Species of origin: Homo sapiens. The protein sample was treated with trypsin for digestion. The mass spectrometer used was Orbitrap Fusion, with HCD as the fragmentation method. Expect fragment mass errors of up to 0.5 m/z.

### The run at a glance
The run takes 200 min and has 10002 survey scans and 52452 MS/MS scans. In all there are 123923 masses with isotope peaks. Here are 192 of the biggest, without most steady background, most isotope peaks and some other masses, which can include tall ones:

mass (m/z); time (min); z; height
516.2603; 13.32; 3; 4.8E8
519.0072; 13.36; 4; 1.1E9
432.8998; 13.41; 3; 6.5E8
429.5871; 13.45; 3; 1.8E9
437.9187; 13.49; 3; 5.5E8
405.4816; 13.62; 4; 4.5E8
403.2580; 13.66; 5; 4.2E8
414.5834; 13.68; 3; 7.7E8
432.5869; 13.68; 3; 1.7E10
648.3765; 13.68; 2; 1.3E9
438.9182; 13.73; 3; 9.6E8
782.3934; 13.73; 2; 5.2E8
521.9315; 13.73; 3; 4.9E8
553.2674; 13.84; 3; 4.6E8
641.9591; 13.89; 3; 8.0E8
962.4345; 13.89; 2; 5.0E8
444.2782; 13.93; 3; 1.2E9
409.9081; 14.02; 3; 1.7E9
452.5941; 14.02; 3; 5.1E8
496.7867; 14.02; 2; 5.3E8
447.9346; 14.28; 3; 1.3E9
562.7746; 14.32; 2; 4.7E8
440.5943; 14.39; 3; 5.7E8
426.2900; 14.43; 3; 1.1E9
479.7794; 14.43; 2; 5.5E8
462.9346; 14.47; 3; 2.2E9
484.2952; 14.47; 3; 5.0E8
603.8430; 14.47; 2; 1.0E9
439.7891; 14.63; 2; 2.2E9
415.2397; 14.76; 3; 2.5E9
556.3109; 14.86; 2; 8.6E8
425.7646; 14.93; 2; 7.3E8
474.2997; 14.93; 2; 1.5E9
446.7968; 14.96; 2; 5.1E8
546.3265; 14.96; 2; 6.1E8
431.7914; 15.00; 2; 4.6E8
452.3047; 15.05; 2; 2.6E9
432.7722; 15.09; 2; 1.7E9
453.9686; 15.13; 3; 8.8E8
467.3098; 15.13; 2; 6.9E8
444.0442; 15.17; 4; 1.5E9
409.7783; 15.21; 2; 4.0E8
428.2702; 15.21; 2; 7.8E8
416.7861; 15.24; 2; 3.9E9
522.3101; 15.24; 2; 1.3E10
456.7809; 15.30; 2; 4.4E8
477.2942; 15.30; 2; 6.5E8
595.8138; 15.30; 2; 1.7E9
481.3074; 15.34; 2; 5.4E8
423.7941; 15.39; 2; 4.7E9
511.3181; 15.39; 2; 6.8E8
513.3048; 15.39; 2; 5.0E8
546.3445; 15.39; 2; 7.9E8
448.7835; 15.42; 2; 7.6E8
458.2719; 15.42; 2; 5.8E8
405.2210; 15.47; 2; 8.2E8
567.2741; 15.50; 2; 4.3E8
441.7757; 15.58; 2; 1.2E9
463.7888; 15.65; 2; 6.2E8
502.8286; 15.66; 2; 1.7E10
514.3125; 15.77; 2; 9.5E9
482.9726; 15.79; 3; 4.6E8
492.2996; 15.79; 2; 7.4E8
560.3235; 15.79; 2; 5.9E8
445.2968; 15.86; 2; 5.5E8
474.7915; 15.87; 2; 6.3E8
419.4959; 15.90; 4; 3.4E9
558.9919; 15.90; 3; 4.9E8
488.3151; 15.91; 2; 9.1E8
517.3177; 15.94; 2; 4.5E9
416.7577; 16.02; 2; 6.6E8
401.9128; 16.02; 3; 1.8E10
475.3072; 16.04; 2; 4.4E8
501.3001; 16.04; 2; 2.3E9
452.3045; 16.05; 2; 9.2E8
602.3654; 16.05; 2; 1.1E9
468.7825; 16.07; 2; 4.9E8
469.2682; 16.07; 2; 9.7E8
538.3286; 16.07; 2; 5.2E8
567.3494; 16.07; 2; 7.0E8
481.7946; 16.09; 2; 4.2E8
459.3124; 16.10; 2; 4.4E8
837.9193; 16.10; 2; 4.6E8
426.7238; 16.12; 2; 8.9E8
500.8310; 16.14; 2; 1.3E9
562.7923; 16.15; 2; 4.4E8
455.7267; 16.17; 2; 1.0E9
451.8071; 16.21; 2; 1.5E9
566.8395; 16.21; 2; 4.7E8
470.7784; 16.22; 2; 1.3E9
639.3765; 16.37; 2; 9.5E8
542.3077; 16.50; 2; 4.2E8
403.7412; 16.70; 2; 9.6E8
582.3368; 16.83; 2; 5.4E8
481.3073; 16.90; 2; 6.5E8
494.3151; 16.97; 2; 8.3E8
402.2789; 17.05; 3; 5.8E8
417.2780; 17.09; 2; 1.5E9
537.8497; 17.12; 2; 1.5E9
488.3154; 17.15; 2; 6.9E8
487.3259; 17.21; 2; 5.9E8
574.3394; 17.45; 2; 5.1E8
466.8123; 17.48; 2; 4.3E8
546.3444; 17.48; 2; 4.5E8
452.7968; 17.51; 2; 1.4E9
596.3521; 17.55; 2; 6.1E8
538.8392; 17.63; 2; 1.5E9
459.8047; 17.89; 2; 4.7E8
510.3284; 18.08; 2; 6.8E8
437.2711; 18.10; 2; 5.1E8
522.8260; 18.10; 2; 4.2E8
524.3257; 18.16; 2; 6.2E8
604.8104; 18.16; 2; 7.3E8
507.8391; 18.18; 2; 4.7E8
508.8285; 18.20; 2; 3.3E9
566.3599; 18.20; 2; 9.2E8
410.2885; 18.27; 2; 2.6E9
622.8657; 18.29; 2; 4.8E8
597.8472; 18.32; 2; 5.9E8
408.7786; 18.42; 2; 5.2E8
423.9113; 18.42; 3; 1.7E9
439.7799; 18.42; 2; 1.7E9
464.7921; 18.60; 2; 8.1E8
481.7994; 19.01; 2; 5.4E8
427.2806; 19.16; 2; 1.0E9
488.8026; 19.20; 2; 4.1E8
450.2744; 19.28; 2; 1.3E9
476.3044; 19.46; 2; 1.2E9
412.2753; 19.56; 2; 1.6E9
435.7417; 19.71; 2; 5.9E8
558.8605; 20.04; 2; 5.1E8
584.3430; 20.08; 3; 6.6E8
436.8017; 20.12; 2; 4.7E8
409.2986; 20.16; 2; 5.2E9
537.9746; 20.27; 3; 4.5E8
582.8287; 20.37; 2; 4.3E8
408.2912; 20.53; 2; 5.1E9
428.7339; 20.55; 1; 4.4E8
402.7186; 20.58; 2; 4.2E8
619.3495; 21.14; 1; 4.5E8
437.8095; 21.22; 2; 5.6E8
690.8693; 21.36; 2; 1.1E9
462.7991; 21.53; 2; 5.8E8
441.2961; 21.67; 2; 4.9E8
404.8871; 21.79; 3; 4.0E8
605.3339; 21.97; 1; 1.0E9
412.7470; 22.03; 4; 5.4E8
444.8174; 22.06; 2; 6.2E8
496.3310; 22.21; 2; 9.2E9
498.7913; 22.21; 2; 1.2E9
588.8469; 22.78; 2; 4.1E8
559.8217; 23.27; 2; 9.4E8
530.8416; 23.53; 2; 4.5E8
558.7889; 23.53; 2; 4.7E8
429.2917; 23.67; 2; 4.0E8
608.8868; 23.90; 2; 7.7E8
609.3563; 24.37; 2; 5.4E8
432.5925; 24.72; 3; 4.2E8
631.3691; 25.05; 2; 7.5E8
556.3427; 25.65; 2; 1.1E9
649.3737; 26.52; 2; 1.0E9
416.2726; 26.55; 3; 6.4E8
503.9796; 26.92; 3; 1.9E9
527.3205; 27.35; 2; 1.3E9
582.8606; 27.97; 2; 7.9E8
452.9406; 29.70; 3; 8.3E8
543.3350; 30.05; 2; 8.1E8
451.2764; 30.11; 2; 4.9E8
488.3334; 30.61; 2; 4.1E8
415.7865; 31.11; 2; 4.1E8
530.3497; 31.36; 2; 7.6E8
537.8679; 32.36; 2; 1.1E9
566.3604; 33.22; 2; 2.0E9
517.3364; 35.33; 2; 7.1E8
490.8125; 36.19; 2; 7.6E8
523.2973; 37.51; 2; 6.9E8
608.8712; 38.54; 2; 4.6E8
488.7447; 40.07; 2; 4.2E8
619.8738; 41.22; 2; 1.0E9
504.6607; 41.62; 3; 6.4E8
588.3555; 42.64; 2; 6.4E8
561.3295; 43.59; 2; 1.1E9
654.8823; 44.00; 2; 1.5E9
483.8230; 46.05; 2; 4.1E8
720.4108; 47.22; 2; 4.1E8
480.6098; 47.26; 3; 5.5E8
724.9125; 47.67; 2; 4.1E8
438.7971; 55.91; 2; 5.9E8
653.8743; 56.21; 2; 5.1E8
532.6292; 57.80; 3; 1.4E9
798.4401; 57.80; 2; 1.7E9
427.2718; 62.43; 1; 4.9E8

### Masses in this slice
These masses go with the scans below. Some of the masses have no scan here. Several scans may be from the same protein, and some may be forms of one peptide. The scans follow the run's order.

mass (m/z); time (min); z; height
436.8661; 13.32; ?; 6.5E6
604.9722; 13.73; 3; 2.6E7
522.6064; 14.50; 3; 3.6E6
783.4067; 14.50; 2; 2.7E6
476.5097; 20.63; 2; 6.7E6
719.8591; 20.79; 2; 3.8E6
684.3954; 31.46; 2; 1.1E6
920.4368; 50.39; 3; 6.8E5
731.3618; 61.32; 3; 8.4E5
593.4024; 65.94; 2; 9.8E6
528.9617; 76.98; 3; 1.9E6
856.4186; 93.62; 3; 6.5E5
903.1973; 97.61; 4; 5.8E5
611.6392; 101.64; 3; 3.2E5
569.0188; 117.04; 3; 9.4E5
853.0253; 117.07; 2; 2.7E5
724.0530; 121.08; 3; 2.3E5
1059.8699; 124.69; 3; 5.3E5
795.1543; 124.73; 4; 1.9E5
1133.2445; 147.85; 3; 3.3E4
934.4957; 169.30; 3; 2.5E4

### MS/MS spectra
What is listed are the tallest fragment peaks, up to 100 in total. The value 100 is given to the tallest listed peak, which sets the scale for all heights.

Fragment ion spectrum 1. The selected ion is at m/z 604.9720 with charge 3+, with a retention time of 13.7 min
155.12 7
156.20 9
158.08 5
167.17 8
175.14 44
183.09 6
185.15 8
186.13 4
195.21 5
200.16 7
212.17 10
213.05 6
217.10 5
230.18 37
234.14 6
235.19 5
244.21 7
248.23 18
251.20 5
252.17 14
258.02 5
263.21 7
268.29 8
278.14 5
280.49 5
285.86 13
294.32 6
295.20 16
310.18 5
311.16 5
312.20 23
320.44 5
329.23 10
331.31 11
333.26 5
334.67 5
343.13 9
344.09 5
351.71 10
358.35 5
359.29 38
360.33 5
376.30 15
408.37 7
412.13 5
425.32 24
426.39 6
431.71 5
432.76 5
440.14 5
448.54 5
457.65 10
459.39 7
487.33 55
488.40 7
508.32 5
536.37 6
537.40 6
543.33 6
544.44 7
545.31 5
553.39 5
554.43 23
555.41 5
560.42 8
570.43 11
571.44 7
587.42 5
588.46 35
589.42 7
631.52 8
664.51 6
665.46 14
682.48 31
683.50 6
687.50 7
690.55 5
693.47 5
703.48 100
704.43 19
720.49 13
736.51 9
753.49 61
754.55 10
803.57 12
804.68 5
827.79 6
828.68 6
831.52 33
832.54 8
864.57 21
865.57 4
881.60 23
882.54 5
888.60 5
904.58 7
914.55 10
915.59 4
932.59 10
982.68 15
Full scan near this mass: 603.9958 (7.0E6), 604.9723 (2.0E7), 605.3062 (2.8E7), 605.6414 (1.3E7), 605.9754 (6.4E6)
Fragment assignments:
y1 +R: 175.14
y2 +H: 312.20
y3 +L: 425.32
y4 +E: 554.43
y5 +Q: 682.48
y6 +A: 753.49
y6 3+: 252.17
y7 +Q: 881.60
y8 +T: 982.68
b1 +(+229.16)-E: 359.29
b2 +Q: 487.33
b3 +T: 588.46
b4 +D: 703.48
b5 +Q: 831.52
b6 +T: 932.59
y3-NH3: 408.37
y4-H2O: 536.37
y4-NH3: 537.40
y5-NH3: 665.46
y6-NH3: 736.51
y7-NH3: 864.57
b3-H2O: 570.43
b6-H2O: 914.55
a1: 331.31
a2: 459.39
a3: 560.42
b1 M+1: 360.33
y3 M+1: 426.39
b2 M+1: 488.40
y4 M+1: 555.41
b3 M+1: 589.42
y5 M+1: 683.50
b4 M+1: 704.43
y6 M+1: 754.55
b5 M+1: 832.54
y7-NH3 M+1: 865.57
y7 M+1: 882.54
b6-H2O M+1: 915.59
Call: (+229.16)-EQTDQTQAQELHR
Assignment confidence: 99%

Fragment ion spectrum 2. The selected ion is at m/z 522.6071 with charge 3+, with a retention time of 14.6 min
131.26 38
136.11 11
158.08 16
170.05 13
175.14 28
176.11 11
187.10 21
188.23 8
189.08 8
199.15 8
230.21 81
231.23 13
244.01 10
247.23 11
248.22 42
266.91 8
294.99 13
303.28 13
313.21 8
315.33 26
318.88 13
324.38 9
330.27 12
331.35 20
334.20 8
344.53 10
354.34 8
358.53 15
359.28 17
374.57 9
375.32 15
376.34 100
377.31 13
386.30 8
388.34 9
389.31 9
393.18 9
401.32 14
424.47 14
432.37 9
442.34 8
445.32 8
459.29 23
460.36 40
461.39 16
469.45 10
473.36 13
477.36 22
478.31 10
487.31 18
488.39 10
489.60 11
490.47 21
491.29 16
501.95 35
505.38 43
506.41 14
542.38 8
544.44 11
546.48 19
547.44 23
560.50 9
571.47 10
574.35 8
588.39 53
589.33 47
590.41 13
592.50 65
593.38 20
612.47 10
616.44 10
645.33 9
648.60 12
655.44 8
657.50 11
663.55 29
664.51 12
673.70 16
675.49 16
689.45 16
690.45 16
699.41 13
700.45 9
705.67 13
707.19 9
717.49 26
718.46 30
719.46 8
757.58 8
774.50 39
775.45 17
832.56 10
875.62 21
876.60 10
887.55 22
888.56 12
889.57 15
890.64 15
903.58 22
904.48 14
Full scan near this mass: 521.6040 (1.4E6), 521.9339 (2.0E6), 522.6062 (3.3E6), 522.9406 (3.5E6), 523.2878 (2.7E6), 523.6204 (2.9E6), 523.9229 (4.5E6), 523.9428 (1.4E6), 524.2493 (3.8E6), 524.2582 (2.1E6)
Fragment assignments:
y1 +K(+229.16): 376.34
y2 +E: 505.38
y3 +S: 592.50
y4 +A: 663.55
b1 +(+229.16)-T: 331.35
b2 +E: 460.36
b3 +Q: 588.39
b4 +E: 717.49
b5 +G: 774.50
b6 +E: 903.58
y3-H2O: 574.35
b2-H2O: 442.34
b4-H2O: 699.41
b5-NH3: 757.58
a1: 303.28
a2: 432.37
y1 M+1: 377.31
b2 M+1: 461.39
y2 M+1: 506.41
y3 M+1: 593.38
y4 M+1: 664.51
b5 M+1: 775.45
b6 M+1: 904.48
Call: (+229.16)-TEQEGEASEK(+229.16)
Assignment confidence: 99%

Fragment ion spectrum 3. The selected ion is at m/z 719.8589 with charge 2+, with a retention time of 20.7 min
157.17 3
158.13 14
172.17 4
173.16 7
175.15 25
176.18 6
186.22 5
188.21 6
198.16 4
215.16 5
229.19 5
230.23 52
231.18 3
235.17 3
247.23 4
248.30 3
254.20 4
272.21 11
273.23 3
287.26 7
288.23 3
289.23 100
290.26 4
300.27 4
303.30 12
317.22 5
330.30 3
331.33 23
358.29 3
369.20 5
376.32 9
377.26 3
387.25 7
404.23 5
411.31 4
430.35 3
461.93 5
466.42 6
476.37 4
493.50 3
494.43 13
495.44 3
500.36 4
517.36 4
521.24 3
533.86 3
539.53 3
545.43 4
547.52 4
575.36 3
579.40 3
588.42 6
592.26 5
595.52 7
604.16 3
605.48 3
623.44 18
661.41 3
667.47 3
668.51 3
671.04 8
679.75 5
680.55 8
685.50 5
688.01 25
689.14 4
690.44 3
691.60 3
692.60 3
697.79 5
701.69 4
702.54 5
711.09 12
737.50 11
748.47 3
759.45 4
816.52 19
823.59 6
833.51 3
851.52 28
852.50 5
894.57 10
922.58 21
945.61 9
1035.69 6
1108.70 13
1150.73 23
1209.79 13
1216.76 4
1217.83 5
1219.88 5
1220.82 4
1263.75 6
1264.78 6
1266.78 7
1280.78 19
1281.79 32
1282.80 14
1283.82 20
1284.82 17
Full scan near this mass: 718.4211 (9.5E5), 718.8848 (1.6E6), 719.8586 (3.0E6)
Fragment assignments:
y1 +R: 175.15
y3 +GG: 289.23
y4 +D: 404.23
y5 +L: 517.36
y6 +A: 588.42
y7 +N: 702.54
y8 +G: 759.45
y9 +G: 816.52
y10 +E: 945.61
y11 +Y: 1108.70
b1 +(+229.16)-T: 331.33
b2 +Y: 494.43
b3 +E: 623.44
b4 +G: 680.55
b5 +G: 737.50
b6 +N: 851.52
b7 +A: 922.58
b8 +L: 1035.69
b9 +D: 1150.73
b11 +GG: 1264.78
y1-NH3: 158.13
y3-NH3: 272.21
y4-NH3: 387.25
y5-NH3: 500.36
y7-NH3: 685.50
b2-H2O: 476.37
b3-H2O: 605.48
b6-H2O: 833.51
a1: 303.30
a2: 466.42
a3: 595.52
a7: 894.57
prec-H2O 2+: 711.09
b2 M+1: 495.44
b6 M+1: 852.50
Call: (+229.16)-TYEGGNALDGGR
Assignment confidence: 99%

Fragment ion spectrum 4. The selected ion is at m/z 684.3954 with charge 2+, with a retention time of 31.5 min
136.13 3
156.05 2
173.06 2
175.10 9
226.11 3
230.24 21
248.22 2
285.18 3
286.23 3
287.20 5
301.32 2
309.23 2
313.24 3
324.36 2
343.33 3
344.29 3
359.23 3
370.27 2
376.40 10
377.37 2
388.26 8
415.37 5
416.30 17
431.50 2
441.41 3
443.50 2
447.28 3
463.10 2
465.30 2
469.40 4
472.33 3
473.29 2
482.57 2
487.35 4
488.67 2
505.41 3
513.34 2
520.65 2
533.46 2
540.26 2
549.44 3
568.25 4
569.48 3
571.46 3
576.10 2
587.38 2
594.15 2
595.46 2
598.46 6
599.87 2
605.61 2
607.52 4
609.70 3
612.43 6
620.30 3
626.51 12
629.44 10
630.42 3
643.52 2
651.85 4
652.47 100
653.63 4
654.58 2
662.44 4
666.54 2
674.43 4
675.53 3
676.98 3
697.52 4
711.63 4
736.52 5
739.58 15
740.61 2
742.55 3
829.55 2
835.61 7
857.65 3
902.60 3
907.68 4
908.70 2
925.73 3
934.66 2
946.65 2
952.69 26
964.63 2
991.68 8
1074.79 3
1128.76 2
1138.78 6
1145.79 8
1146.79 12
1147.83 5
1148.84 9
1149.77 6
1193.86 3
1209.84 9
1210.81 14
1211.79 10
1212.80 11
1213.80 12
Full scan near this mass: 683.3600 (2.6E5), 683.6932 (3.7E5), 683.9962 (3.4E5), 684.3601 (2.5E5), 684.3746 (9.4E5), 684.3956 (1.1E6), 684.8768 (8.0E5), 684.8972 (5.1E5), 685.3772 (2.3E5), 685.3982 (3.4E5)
Fragment assignments:
y1 +R: 175.10
y6: 629.44
y7 +L: 742.55
y9 +PL: 952.69
b1 +(+229.16)-G: 287.20
b2 +E: 416.30
b3 +P: 513.34
b4 +L: 626.51
b5 +L: 739.58
b7 +PA: 907.68
b8 +G: 964.63
b10 +TQ: 1193.86
y6-NH3: 612.43
y9-H2O: 934.66
b8-H2O: 946.65
a2: 388.26
a4: 598.46
y6 M+1: 630.42
b5 M+1: 740.61
b7 M+1: 908.70
Call: (+229.16)-GEPLLPAGTQR
Assignment confidence: 99%

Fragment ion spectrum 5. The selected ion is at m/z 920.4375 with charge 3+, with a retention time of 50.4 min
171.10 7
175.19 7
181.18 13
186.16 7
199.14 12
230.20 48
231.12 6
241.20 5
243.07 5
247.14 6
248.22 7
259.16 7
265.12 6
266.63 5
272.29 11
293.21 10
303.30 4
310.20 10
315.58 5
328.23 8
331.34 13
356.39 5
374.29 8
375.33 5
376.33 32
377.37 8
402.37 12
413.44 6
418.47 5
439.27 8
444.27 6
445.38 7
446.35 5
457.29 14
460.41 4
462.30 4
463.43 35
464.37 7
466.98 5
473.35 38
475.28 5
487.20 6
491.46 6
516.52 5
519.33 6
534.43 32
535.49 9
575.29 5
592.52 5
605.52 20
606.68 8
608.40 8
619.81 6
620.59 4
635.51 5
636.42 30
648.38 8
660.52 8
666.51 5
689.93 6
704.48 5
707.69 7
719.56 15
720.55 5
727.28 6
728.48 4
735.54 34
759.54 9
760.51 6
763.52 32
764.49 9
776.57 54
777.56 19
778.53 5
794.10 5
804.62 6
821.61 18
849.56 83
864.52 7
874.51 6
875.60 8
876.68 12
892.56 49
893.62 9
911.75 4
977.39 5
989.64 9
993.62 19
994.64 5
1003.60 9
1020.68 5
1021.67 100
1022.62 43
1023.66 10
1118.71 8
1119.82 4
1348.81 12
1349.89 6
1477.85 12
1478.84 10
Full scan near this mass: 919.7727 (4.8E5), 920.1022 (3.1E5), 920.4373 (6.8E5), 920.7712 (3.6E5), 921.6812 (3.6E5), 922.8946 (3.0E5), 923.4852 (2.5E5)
Fragment assignments:
y1 +K(+229.16): 376.33
y2 +S: 463.43
y3 +A: 534.43
y4 +A: 605.52
y5 +N: 719.56
y6 +G: 776.57
y7 +V: 875.60
y8 +N: 989.64
y9 +E: 1118.71
b1 +(+229.16)-T: 331.34
b2 +S: 418.47
b3 +T: 519.33
b4 +E: 648.38
b5 +D: 763.52
b6 +E: 892.56
b7 +E: 1021.67
b10 +PTE: 1348.81
b11 +E: 1477.85
b16 2+: 1020.68
y2-H2O: 445.38
y3-H2O: 516.52
y6-NH3: 759.54
b6-H2O: 874.51
b7-H2O: 1003.60
b13-H2O 2+: 876.68
a3: 491.46
a5: 735.54
a6: 864.52
a7: 993.62
y1 M+1: 377.37
y2 M+1: 464.37
y3 M+1: 535.49
y4 M+1: 606.68
y5 M+1: 720.55
y6-NH3 M+1: 760.51
b5 M+1: 764.49
y6 M+1: 777.56
b6 M+1: 893.62
b7 M+1: 1022.62
y9 M+1: 1119.82
b10 M+1: 1349.89
b11 M+1: 1478.84
Call: (+229.16)-TSTEDEEPTEEYENVGNAASK(+229.16) selected as M+1
Assignment confidence: 99%

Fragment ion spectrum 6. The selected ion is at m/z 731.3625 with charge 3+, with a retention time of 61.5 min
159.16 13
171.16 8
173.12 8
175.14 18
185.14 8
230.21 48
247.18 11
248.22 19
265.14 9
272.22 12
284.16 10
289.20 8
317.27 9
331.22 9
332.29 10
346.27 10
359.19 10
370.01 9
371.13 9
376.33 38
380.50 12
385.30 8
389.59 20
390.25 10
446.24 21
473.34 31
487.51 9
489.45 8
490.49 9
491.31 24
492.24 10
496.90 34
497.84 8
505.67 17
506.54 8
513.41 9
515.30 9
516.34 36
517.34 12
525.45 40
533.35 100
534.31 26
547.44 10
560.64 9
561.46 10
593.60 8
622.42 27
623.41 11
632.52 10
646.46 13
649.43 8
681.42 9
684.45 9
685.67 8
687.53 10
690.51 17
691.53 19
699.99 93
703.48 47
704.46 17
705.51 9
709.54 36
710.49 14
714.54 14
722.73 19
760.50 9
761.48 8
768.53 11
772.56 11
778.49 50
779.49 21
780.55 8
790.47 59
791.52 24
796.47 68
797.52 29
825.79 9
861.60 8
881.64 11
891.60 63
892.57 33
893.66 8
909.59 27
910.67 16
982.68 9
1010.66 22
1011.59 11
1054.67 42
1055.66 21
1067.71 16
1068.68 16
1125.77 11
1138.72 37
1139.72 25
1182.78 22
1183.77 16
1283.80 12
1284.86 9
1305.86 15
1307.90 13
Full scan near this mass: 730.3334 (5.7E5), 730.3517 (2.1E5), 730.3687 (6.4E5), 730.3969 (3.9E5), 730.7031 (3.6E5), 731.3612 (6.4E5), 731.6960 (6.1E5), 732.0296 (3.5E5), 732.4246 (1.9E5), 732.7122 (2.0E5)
Fragment assignments:
y1 +R: 175.14
y5: 533.35
y6 +I: 646.46
y7 +G: 703.48
y8 +S: 790.47
y9 +T: 891.60
y10 +Y: 1054.67
y11 +A: 1125.77
y12 +G: 1182.78
y13 +T: 1283.80
b1 +(+229.16)-S: 317.27
b3 +SS: 491.31
b4 +M: 622.42
b5 +S: 709.54
b6 +S: 796.47
b7 +L: 909.59
b8 +T: 1010.66
b9 +G: 1067.71
b10 +A: 1138.72
y3-NH3: 332.29
y5-NH3: 516.34
y8-H2O: 772.56
b3-H2O: 473.34
b6-H2O: 778.49
a2: 376.33
a5: 681.42
a6: 768.53
b3 M+1: 492.24
y5-NH3 M+1: 517.34
y5 M+1: 534.31
b4 M+1: 623.41
y7 M+1: 704.46
b5 M+1: 710.49
b6-H2O M+1: 779.49
y8 M+1: 791.52
b6 M+1: 797.52
y9 M+1: 892.57
b7 M+1: 910.67
b8 M+1: 1011.59
y10 M+1: 1055.66
b10 M+1: 1139.72
y12 M+1: 1183.77
y13 M+1: 1284.86
Call: (+229.16)-SSSMSSLTGAYTSGIPSSSR
Assignment confidence: 99%

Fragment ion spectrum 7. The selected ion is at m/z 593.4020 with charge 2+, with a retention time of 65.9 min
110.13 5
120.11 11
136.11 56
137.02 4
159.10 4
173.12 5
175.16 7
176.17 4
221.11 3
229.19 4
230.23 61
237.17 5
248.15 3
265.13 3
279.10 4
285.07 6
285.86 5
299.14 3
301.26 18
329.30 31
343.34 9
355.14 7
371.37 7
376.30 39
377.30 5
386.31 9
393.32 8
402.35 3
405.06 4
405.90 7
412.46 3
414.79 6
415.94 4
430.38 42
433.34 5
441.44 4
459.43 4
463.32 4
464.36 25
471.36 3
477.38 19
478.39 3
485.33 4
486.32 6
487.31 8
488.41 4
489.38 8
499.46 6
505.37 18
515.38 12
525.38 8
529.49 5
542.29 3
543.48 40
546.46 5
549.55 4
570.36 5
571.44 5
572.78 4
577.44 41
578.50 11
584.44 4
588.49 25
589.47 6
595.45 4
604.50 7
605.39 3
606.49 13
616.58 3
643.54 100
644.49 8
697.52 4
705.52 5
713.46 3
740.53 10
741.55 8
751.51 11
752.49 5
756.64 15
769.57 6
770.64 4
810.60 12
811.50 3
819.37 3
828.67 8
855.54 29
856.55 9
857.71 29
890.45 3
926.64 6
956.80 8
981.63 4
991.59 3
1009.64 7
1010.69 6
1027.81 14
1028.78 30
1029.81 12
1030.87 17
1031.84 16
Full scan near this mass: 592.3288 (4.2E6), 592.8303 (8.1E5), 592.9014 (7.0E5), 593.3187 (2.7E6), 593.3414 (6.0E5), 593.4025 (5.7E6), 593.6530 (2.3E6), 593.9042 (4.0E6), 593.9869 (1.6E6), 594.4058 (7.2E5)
Fragment assignments:
y1 +K(+229.16): 376.30
y2 +L: 489.38
y3 +G: 546.46
y4 +P: 643.54
y5 +L: 756.64
y6 +T: 857.71
b1 +(+229.16)-V: 329.30
b2 +T: 430.38
b3 +L: 543.48
b5 +PG: 697.52
b6 +L: 810.60
y3-NH3: 529.49
b2-H2O: 412.46
b3-H2O: 525.38
a1: 301.26
a2: 402.35
a3: 515.38
y1 M+1: 377.30
y4 M+1: 644.49
b6 M+1: 811.50
Call: (+229.16)-VTLPGLK(+229.16)
Assignment confidence: 99%

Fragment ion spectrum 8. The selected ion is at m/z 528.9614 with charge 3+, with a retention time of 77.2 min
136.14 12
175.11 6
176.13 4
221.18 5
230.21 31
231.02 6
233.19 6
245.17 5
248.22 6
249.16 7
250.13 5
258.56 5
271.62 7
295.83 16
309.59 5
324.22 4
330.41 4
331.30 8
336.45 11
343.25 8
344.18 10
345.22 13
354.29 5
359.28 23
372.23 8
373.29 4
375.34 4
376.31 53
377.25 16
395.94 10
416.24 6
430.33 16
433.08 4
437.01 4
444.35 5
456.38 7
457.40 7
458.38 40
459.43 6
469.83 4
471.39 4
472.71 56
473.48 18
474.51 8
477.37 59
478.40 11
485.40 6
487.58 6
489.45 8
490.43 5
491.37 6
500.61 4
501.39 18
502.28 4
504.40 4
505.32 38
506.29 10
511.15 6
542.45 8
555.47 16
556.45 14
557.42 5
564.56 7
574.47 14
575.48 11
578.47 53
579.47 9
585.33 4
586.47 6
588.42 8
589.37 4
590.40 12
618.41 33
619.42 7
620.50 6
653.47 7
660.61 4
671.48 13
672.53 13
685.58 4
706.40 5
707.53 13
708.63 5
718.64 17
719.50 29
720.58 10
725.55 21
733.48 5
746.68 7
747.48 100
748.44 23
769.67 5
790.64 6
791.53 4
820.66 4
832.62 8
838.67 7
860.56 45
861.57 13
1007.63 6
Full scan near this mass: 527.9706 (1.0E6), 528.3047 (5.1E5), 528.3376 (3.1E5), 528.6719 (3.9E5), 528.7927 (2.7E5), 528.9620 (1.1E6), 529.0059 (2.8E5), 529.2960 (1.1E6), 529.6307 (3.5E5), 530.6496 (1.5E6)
Fragment assignments:
y1 +K(+229.16): 376.31
y2 +T: 477.37
y3 +T: 578.47
y4 +F: 725.55
y5 +L: 838.67
b1 +(+229.16)-D: 345.22
b2 +C(+57.02): 505.32
b3 +I: 618.41
b4 +E: 747.48
b5 +L: 860.56
b6 +F: 1007.63
y1-NH3: 359.28
y4-H2O: 707.53
a3: 590.40
y1 M+1: 377.25
y2 M+1: 478.40
b2 M+1: 506.29
y3 M+1: 579.47
b3 M+1: 619.42
y4-H2O M+1: 708.63
b4 M+1: 748.44
b5 M+1: 861.57
Call: (+229.16)-DC(+57.02)IELFTTK(+229.16)
Assignment confidence: 99%

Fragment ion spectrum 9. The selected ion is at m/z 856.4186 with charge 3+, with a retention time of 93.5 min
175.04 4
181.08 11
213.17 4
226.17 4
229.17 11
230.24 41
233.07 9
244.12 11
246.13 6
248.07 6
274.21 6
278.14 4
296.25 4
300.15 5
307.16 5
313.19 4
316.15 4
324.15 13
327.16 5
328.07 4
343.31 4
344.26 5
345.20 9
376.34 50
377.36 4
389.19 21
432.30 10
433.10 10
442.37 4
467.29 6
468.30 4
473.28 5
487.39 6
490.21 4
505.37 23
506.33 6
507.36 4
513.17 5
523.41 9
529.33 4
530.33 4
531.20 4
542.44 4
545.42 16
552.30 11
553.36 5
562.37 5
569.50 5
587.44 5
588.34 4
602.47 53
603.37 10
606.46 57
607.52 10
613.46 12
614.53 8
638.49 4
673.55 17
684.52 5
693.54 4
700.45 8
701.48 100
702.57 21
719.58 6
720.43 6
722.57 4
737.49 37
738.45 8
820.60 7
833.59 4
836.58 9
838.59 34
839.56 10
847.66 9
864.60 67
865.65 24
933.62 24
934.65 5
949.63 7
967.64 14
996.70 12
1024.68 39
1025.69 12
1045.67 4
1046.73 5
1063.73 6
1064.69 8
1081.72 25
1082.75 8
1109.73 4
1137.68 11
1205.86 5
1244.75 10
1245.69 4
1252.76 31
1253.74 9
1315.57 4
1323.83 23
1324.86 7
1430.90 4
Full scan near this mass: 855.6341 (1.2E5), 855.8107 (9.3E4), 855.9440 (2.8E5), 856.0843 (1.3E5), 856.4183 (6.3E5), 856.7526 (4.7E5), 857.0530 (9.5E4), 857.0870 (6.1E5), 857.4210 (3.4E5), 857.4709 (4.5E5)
Fragment assignments:
y1 +K(+229.16): 376.34
y2 +E: 505.37
y3 +T: 606.46
y4 +M: 737.49
y5 +T: 838.59
y6 +E: 967.64
y7 +N: 1081.72
y8 +Y: 1244.75
y10 +DA: 1430.90
b1 +(+229.16)-D: 345.20
b2 +S: 432.30
b3 +L: 545.42
b4 +G: 602.47
b5 +V: 701.48
b6 +Y: 864.60
b7 +C(+57.02): 1024.68
b8 +I: 1137.68
b9 +D: 1252.76
b10 +A: 1323.83
y2-H2O: 487.39
y4-H2O: 719.58
y5-H2O: 820.60
y6-H2O: 949.63
y7-H2O: 1063.73
y7-NH3: 1064.69
a5: 673.55
a6: 836.58
a8: 1109.73
y1 M+1: 377.36
y2 M+1: 506.33
b4 M+1: 603.37
y3 M+1: 607.52
b5 M+1: 702.57
y4 M+1: 738.45
y5 M+1: 839.56
b7 M+1: 1025.69
y7 M+1: 1082.75
y8 M+1: 1245.69
b9 M+1: 1253.74
b10 M+1: 1324.86
Call: (+229.16)-DSLGVYC(+57.02)IDAYNETMTEK(+229.16)
Assignment confidence: 99%

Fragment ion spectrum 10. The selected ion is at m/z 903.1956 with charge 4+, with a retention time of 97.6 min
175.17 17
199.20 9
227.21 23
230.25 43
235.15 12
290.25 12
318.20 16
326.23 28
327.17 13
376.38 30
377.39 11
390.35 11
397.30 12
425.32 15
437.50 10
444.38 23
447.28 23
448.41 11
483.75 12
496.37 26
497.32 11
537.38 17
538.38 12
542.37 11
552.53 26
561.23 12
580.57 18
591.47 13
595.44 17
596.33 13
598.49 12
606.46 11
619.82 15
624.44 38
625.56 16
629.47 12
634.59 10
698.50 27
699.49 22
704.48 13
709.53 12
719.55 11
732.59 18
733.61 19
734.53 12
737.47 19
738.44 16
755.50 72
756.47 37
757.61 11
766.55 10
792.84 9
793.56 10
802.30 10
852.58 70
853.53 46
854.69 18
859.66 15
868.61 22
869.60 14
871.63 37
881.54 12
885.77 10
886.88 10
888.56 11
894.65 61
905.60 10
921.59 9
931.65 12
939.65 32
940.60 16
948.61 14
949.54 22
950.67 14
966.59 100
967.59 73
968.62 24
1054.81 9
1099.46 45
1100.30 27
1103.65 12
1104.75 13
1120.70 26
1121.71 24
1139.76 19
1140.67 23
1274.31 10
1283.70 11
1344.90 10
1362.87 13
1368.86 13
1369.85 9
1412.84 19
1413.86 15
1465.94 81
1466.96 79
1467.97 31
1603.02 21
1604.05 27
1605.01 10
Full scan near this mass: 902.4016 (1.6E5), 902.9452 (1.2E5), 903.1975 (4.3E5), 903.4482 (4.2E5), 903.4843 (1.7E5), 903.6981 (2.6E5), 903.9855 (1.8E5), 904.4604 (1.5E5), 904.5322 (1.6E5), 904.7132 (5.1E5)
Fragment assignments:
y1 +R: 175.17
y7: 699.49
y8 +G: 756.47
y9 +I: 869.60
y10 +A: 940.60
y15: 1369.85
y17 +HP: 1604.05
y23 2+: 1099.46
y26 2+ +GYE: 1274.31
b1 +(+229.16)-C(+57.02): 390.35
b2 +F: 537.38
b3 +S: 624.44
b4 +I: 737.47
b5 +D: 852.58
b6 +N: 966.59
b8 +PG: 1120.70
b9 +Y: 1283.70
b10 +E: 1412.84
b11 2+ +P: 755.50
b3-H2O: 606.46
b4-H2O: 719.55
b6-H2O: 948.61
b6-NH3: 949.54
b8-NH3: 1103.65
a4: 709.53
y12 or b19-H2O 2+: 1140.67
b3 M+1: 625.56
y8 M+1: 757.61
b5 M+1: 853.53
b6-NH3 M+1: 950.67
b6 M+1: 967.59
b8 M+1: 1121.71
b10 M+1: 1413.86
y17 M+1: 1605.01
Call: (+229.16)-C(+57.02)FSIDNPGYEPEVVAVHPGGDTVAIGGVDGN(-17.03)VR
Assignment confidence: 65%

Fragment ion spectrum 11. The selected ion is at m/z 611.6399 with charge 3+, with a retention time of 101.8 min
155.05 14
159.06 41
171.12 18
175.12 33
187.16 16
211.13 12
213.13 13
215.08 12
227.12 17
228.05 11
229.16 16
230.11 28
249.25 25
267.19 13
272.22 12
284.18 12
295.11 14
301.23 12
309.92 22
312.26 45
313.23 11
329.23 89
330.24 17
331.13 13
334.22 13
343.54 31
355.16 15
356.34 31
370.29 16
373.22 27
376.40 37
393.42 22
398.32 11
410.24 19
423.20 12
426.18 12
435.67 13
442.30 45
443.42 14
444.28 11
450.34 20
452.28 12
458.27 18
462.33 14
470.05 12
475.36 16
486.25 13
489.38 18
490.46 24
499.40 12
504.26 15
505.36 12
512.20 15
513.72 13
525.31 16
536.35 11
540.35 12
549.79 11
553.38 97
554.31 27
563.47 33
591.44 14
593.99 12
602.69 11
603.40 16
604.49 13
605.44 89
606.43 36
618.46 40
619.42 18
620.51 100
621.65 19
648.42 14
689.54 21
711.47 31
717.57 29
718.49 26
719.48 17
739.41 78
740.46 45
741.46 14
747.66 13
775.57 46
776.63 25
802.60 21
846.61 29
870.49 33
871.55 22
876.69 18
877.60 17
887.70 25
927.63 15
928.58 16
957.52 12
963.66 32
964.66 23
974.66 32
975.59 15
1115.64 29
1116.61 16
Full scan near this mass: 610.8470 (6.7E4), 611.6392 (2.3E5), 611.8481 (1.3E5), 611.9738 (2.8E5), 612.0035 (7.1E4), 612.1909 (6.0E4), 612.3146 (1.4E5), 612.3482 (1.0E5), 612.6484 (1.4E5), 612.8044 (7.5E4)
Fragment assignments:
y1 +R: 175.12
y3 +PG: 329.23
y4 +I: 442.30
y5 +Y: 605.44
y7 +GL: 775.57
y9 +ST: 963.66
b1 +(+229.16)-Y: 393.42
b2 +C(+57.02): 553.38
b3 +W: 739.41
b4 +M: 870.49
b5 +S: 957.52
b7 +TG: 1115.64
y3-NH3: 312.26
a3: 711.47
imm(W): 159.06
y4 M+1: 443.42
b2 M+1: 554.31
y5 M+1: 606.43
b3 M+1: 740.46
y7 M+1: 776.63
b4 M+1: 871.55
y9 M+1: 964.66
b7 M+1: 1116.61
Call: (+229.16)-YC(+57.02)WMSTGLYIPGR
Assignment confidence: 99%

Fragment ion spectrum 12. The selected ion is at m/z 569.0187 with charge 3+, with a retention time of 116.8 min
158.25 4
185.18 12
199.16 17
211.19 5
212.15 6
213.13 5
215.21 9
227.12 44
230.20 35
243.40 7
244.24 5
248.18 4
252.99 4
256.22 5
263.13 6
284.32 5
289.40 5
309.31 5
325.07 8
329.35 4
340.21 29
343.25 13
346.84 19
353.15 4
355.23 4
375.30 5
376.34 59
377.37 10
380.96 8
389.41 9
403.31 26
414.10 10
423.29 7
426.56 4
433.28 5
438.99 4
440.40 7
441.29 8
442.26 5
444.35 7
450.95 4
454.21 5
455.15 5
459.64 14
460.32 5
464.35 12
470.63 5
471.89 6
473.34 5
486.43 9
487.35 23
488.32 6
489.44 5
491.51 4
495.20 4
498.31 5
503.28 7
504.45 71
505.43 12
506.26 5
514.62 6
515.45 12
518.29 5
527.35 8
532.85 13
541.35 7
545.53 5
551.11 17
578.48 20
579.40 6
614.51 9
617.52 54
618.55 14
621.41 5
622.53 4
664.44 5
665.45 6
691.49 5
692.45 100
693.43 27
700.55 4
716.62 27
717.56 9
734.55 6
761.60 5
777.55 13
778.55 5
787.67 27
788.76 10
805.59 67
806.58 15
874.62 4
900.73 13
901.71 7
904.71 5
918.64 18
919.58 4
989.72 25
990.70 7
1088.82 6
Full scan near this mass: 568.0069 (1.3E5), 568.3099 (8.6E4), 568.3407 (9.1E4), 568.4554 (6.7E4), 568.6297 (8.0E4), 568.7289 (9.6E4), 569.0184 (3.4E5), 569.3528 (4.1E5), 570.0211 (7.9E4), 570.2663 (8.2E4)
Fragment assignments:
y1 +K(+229.16): 376.34
y2 +Q: 504.45
y3 +L: 617.52
y4 +V: 716.62
y5 +A: 787.67
y6 +L: 900.73
b2 +(+229.16)-SF: 464.35
b3 +N: 578.48
b4 +N: 692.45
b4 2+: 346.84
b5 +I: 805.59
b5 2+: 403.31
b6 +L: 918.64
b7 +A: 989.72
b8 +V: 1088.82
a1: 289.40
y2-H2O or b7-H2O 2+: 486.43
y1 M+1: 377.37
y2 M+1: 505.43
b3 M+1: 579.40
y3 M+1: 618.55
b4 M+1: 693.43
y4 M+1: 717.56
y5 M+1: 788.76
b5 M+1: 806.58
y6 M+1: 901.71
b6 M+1: 919.58
b7 M+1: 990.70
Call: (+229.16)-SFNNILAVLQK(+229.16)
Assignment confidence: 99%

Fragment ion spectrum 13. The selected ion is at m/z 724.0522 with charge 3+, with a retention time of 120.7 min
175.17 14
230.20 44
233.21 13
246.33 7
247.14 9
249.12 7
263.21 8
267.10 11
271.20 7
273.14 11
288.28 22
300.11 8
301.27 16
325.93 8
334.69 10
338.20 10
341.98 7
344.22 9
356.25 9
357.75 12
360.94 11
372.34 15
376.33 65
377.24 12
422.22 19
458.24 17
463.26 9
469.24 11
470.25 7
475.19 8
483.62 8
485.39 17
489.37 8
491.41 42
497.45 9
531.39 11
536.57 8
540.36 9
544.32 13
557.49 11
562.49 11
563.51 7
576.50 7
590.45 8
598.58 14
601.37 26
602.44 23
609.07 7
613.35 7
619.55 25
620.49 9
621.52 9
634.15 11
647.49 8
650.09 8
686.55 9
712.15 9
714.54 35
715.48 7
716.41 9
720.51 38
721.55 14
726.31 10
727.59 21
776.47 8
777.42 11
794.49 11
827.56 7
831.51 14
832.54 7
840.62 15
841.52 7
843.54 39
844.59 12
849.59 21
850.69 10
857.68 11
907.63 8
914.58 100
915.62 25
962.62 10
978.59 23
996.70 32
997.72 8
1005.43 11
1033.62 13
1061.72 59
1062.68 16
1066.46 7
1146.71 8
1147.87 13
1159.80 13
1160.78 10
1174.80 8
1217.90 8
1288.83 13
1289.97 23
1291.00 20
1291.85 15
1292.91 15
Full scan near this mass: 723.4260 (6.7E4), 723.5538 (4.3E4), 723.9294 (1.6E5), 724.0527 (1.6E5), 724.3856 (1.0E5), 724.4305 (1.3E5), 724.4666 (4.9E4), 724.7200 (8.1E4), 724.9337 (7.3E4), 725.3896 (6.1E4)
Fragment assignments:
y1 +K(+229.16): 376.33
y2 +D: 491.41
y2 2+: 246.33
y3 +Q: 619.55
y4 +T: 720.51
y4 2+: 360.94
y5 +E: 849.59
y6 +F: 996.70
b1 +(+229.16)-A: 301.27
b2 +A: 372.34
b4 +NS(+27.99): 601.37
b5 +L: 714.54
b6 +E: 843.54
b7 +A: 914.58
b8 +F: 1061.72
b8 2+: 531.39
b9 +I: 1174.80
b11 2+ +FE: 726.31
b13 2+ +TQ: 840.62
y6-H2O: 978.59
a5: 686.55
y5-H2O or b13-H2O 2+: 831.51
y1 M+1: 377.24
y3 M+1: 620.49
b5 M+1: 715.48
y4 M+1: 721.55
b6 M+1: 844.59
y5 M+1: 850.69
b7 M+1: 915.62
y6 M+1: 997.72
b8 M+1: 1062.68
Call: (+229.16)-AANS(+27.99)LEAFIFETQDK(+229.16)
Assignment confidence: 85%

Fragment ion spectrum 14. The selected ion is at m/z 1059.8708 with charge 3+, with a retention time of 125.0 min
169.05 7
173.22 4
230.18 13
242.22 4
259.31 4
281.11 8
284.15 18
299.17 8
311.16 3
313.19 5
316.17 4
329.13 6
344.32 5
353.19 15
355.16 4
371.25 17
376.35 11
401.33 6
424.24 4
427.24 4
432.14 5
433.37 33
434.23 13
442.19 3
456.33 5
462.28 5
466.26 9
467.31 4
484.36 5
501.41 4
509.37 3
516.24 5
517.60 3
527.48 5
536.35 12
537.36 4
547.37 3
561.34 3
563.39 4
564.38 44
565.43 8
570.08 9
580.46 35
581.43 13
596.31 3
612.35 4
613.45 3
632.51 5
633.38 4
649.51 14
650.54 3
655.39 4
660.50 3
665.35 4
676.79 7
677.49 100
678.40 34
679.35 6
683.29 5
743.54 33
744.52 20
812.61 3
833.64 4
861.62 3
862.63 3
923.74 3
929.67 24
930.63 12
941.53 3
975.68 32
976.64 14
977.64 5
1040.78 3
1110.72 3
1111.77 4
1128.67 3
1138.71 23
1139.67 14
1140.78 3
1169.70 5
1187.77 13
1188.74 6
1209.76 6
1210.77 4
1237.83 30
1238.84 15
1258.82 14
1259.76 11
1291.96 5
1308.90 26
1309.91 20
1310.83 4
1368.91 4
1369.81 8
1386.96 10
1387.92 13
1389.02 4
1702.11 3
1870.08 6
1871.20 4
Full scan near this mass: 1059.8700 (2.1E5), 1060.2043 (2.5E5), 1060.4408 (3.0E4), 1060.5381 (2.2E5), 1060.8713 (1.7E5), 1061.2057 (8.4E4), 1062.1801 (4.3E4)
Fragment assignments:
y1 +K(+229.16): 376.35
y2 +G: 433.37
y3 +F: 580.46
y4 +Y: 743.54
y5 +W: 929.67
y7 +EE: 1187.77
y8 +A: 1258.82
y9 +Q: 1386.96
y12 +DSI: 1702.11
y14 +PA: 1870.08
b1 +(+229.16)-N: 344.32
b2 +G: 401.33
b3 +Y: 564.38
b4 +I: 677.49
b6 +PS: 861.62
b7 +N: 975.68
b8 +Y: 1138.71
b8 2+: 570.08
b9 +V: 1237.83
b10 +A: 1308.90
y6-H2O: 1040.78
y7-H2O: 1169.70
y9-H2O: 1368.91
y9-NH3: 1369.81
b3-NH3: 547.37
b4-NH3: 660.50
b11-H2O: 1387.92
a3: 536.35
a4: 649.51
a6: 833.64
a8: 1110.72
y2 M+1: 434.23
b3 M+1: 565.43
y3 M+1: 581.43
b4 M+1: 678.40
y4 M+1: 744.52
y5 M+1: 930.63
b7 M+1: 976.64
b8 M+1: 1139.67
y7 M+1: 1188.74
b9 M+1: 1238.84
y8 M+1: 1259.76
b10 M+1: 1309.91
b11-H2O M+1: 1389.02
y14 M+1: 1871.20
Call: (+229.16)-NGYIPSNYVAPADSIQAEEWYFGK(+229.16)
Assignment confidence: 99%

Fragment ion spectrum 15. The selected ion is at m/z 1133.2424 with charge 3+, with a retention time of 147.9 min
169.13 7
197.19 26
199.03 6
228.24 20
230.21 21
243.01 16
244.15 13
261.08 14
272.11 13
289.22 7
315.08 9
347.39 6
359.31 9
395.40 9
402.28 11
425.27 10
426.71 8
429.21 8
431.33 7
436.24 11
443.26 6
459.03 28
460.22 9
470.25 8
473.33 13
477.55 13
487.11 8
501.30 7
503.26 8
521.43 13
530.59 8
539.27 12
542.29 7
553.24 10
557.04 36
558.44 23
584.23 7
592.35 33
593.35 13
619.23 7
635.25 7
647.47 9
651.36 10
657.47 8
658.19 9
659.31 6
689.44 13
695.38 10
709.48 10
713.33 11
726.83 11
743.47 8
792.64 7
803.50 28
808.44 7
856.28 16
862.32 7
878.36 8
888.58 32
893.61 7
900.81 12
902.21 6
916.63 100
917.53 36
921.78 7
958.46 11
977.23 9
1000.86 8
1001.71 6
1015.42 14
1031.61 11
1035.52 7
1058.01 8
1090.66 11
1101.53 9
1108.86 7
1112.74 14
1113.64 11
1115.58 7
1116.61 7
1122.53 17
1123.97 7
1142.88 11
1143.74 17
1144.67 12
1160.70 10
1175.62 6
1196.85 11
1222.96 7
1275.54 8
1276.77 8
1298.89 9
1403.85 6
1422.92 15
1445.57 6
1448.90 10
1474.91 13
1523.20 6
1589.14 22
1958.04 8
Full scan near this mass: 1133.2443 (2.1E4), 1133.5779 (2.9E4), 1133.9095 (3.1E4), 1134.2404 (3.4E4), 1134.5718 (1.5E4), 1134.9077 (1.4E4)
Fragment assignments:
y2 +QN: 261.08
y9: 917.53
y11 +IL: 1143.74
b3 +(+229.16)-FSG: 521.43
b4 +A: 592.35
b5 +P: 689.44
b6 +N: 803.50
b6 2+: 402.28
b7 +L: 916.63
b7 2+: 459.03
b9 +PV: 1112.74
b9 2+: 557.04
y4-H2O: 470.25
b3-H2O: 503.26
b21-H2O 2+: 1175.62
a7: 888.58
b4 M+1: 593.35
b9 M+1: 1113.64
y11 M+1: 1144.67
Call: (+229.16)-FSGAPNLPVYVVDC(+57.02)SSSGTSILTGSAIQVQN
Assignment confidence: 90%

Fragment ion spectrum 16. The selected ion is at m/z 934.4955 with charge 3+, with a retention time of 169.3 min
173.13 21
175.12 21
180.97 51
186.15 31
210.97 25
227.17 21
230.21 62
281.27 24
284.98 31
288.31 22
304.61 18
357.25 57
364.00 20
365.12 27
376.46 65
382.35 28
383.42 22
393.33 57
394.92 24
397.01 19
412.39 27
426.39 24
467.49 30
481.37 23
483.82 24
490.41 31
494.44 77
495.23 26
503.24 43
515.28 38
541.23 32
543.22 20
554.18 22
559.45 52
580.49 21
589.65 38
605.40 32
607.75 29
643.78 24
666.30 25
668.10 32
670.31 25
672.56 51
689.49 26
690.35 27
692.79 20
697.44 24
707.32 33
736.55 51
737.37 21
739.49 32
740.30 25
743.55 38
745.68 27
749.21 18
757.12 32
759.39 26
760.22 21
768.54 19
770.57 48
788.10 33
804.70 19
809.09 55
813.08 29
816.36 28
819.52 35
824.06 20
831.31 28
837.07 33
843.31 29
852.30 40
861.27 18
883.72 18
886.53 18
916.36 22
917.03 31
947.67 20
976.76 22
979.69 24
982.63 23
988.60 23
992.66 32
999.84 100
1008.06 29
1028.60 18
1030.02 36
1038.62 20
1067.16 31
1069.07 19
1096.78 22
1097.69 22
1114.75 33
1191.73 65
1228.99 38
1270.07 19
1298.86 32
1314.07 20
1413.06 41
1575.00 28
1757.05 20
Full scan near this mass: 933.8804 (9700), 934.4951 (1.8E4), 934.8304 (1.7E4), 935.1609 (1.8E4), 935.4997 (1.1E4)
Fragment assignments:
y1 +R: 175.12
y2 +L: 288.31
y5 +ASI: 559.45
y6 +L: 672.56
y7 +A: 743.55
y9 +QQ: 999.84
y10 +D: 1114.75
y12 +AL: 1298.86
y13 2+ +N: 707.32
b1 +(+229.16)-Y: 393.33
b2 +P: 490.41
b3 +D: 605.40
b4 +M: 736.55
b9: 1191.73
b13: 1575.00
b13 2+: 788.10
b17 2+: 1030.02
y10-H2O: 1096.78
y10-NH3: 1097.69
b4 M+1: 737.37
Call: (+229.16)-YPDMPTAADVVNALDQQALASILR
Assignment confidence: 99%

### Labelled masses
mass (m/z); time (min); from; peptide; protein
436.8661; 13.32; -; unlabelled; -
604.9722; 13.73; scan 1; (+229.16)-EQTDQTQAQELHR; METTL15
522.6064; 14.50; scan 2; (+229.16)-TEQEGEASEK(+229.16); ZFP62
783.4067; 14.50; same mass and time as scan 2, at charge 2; (+229.16)-TEQEGEASEK(+229.16); ZFP62
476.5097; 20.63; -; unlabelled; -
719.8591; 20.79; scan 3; (+229.16)-TYEGGNALDGGR; ZFP62
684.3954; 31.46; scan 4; (+229.16)-GEPLLPAGTQR; GTPBP6
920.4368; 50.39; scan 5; (+229.16)-TSTEDEEPTEEYENVGNAASK(+229.16) selected as M+1; ZFP62
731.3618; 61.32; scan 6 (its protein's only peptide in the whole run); (+229.16)-SSSMSSLTGAYTSGIPSSSR; POM121C (rests on one peptide)
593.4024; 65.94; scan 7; (+229.16)-VTLPGLK(+229.16); SMCHD1
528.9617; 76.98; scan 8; (+229.16)-DC(+57.02)IELFTTK(+229.16); USP15
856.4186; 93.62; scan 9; (+229.16)-DSLGVYC(+57.02)IDAYNETMTEK(+229.16); TCAF1
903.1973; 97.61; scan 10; (+229.16)-C(+57.02)FSIDNPGYEPEVVAVHPGGDTVAIGGVDGN(-17.03)VR (uncertain); WDR1, if the peptide is right
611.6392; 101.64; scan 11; (+229.16)-YC(+57.02)WMSTGLYIPGR; TCAF1
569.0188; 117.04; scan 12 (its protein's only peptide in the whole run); (+229.16)-SFNNILAVLQK(+229.16); ATAD2B (rests on one peptide)
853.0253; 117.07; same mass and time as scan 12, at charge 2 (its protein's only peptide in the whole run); (+229.16)-SFNNILAVLQK(+229.16); ATAD2B (rests on one peptide)
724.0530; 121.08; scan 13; (+229.16)-AANS(+27.99)LEAFIFETQDK(+229.16); HYOU1
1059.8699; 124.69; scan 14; (+229.16)-NGYIPSNYVAPADSIQAEEWYFGK(+229.16); YES1
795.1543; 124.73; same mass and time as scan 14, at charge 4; (+229.16)-NGYIPSNYVAPADSIQAEEWYFGK(+229.16); YES1
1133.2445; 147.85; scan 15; (+229.16)-FSGAPNLPVYVVDC(+57.02)SSSGTSILTGSAIQVQN; SMCHD1
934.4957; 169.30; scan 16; (+229.16)-YPDMPTAADVVNALDQQALASILR; METTL15

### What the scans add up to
- Scans 1 and 16: 2 peptides of 12S rRNA N(4)-cytidine methyltransferase METTL15 (METTL15, A6NJ78). These scans cover residues 47-59 and 201-224 of its 407 residues.
- Scans 2, 3 and 5: 3 peptides of Zinc finger protein 62 homolog (ZFP62, Q8NB50). These scans cover residues 6-26, 83-92 and 884-895 of its 900 residues.
- Scans 7 and 15: 2 peptides of Structural maintenance of chromosomes flexible hinge domain-containing protein 1 (SMCHD1, A6NHR9). These scans cover residues 906-912 and 972-1002 of its 2005 residues.
- Scans 9 and 11: 2 peptides of TRPM8 channel-associated factor 1 (TCAF1, Q9Y4C2). These scans cover residues 120-137 and 542-554 of its 921 residues.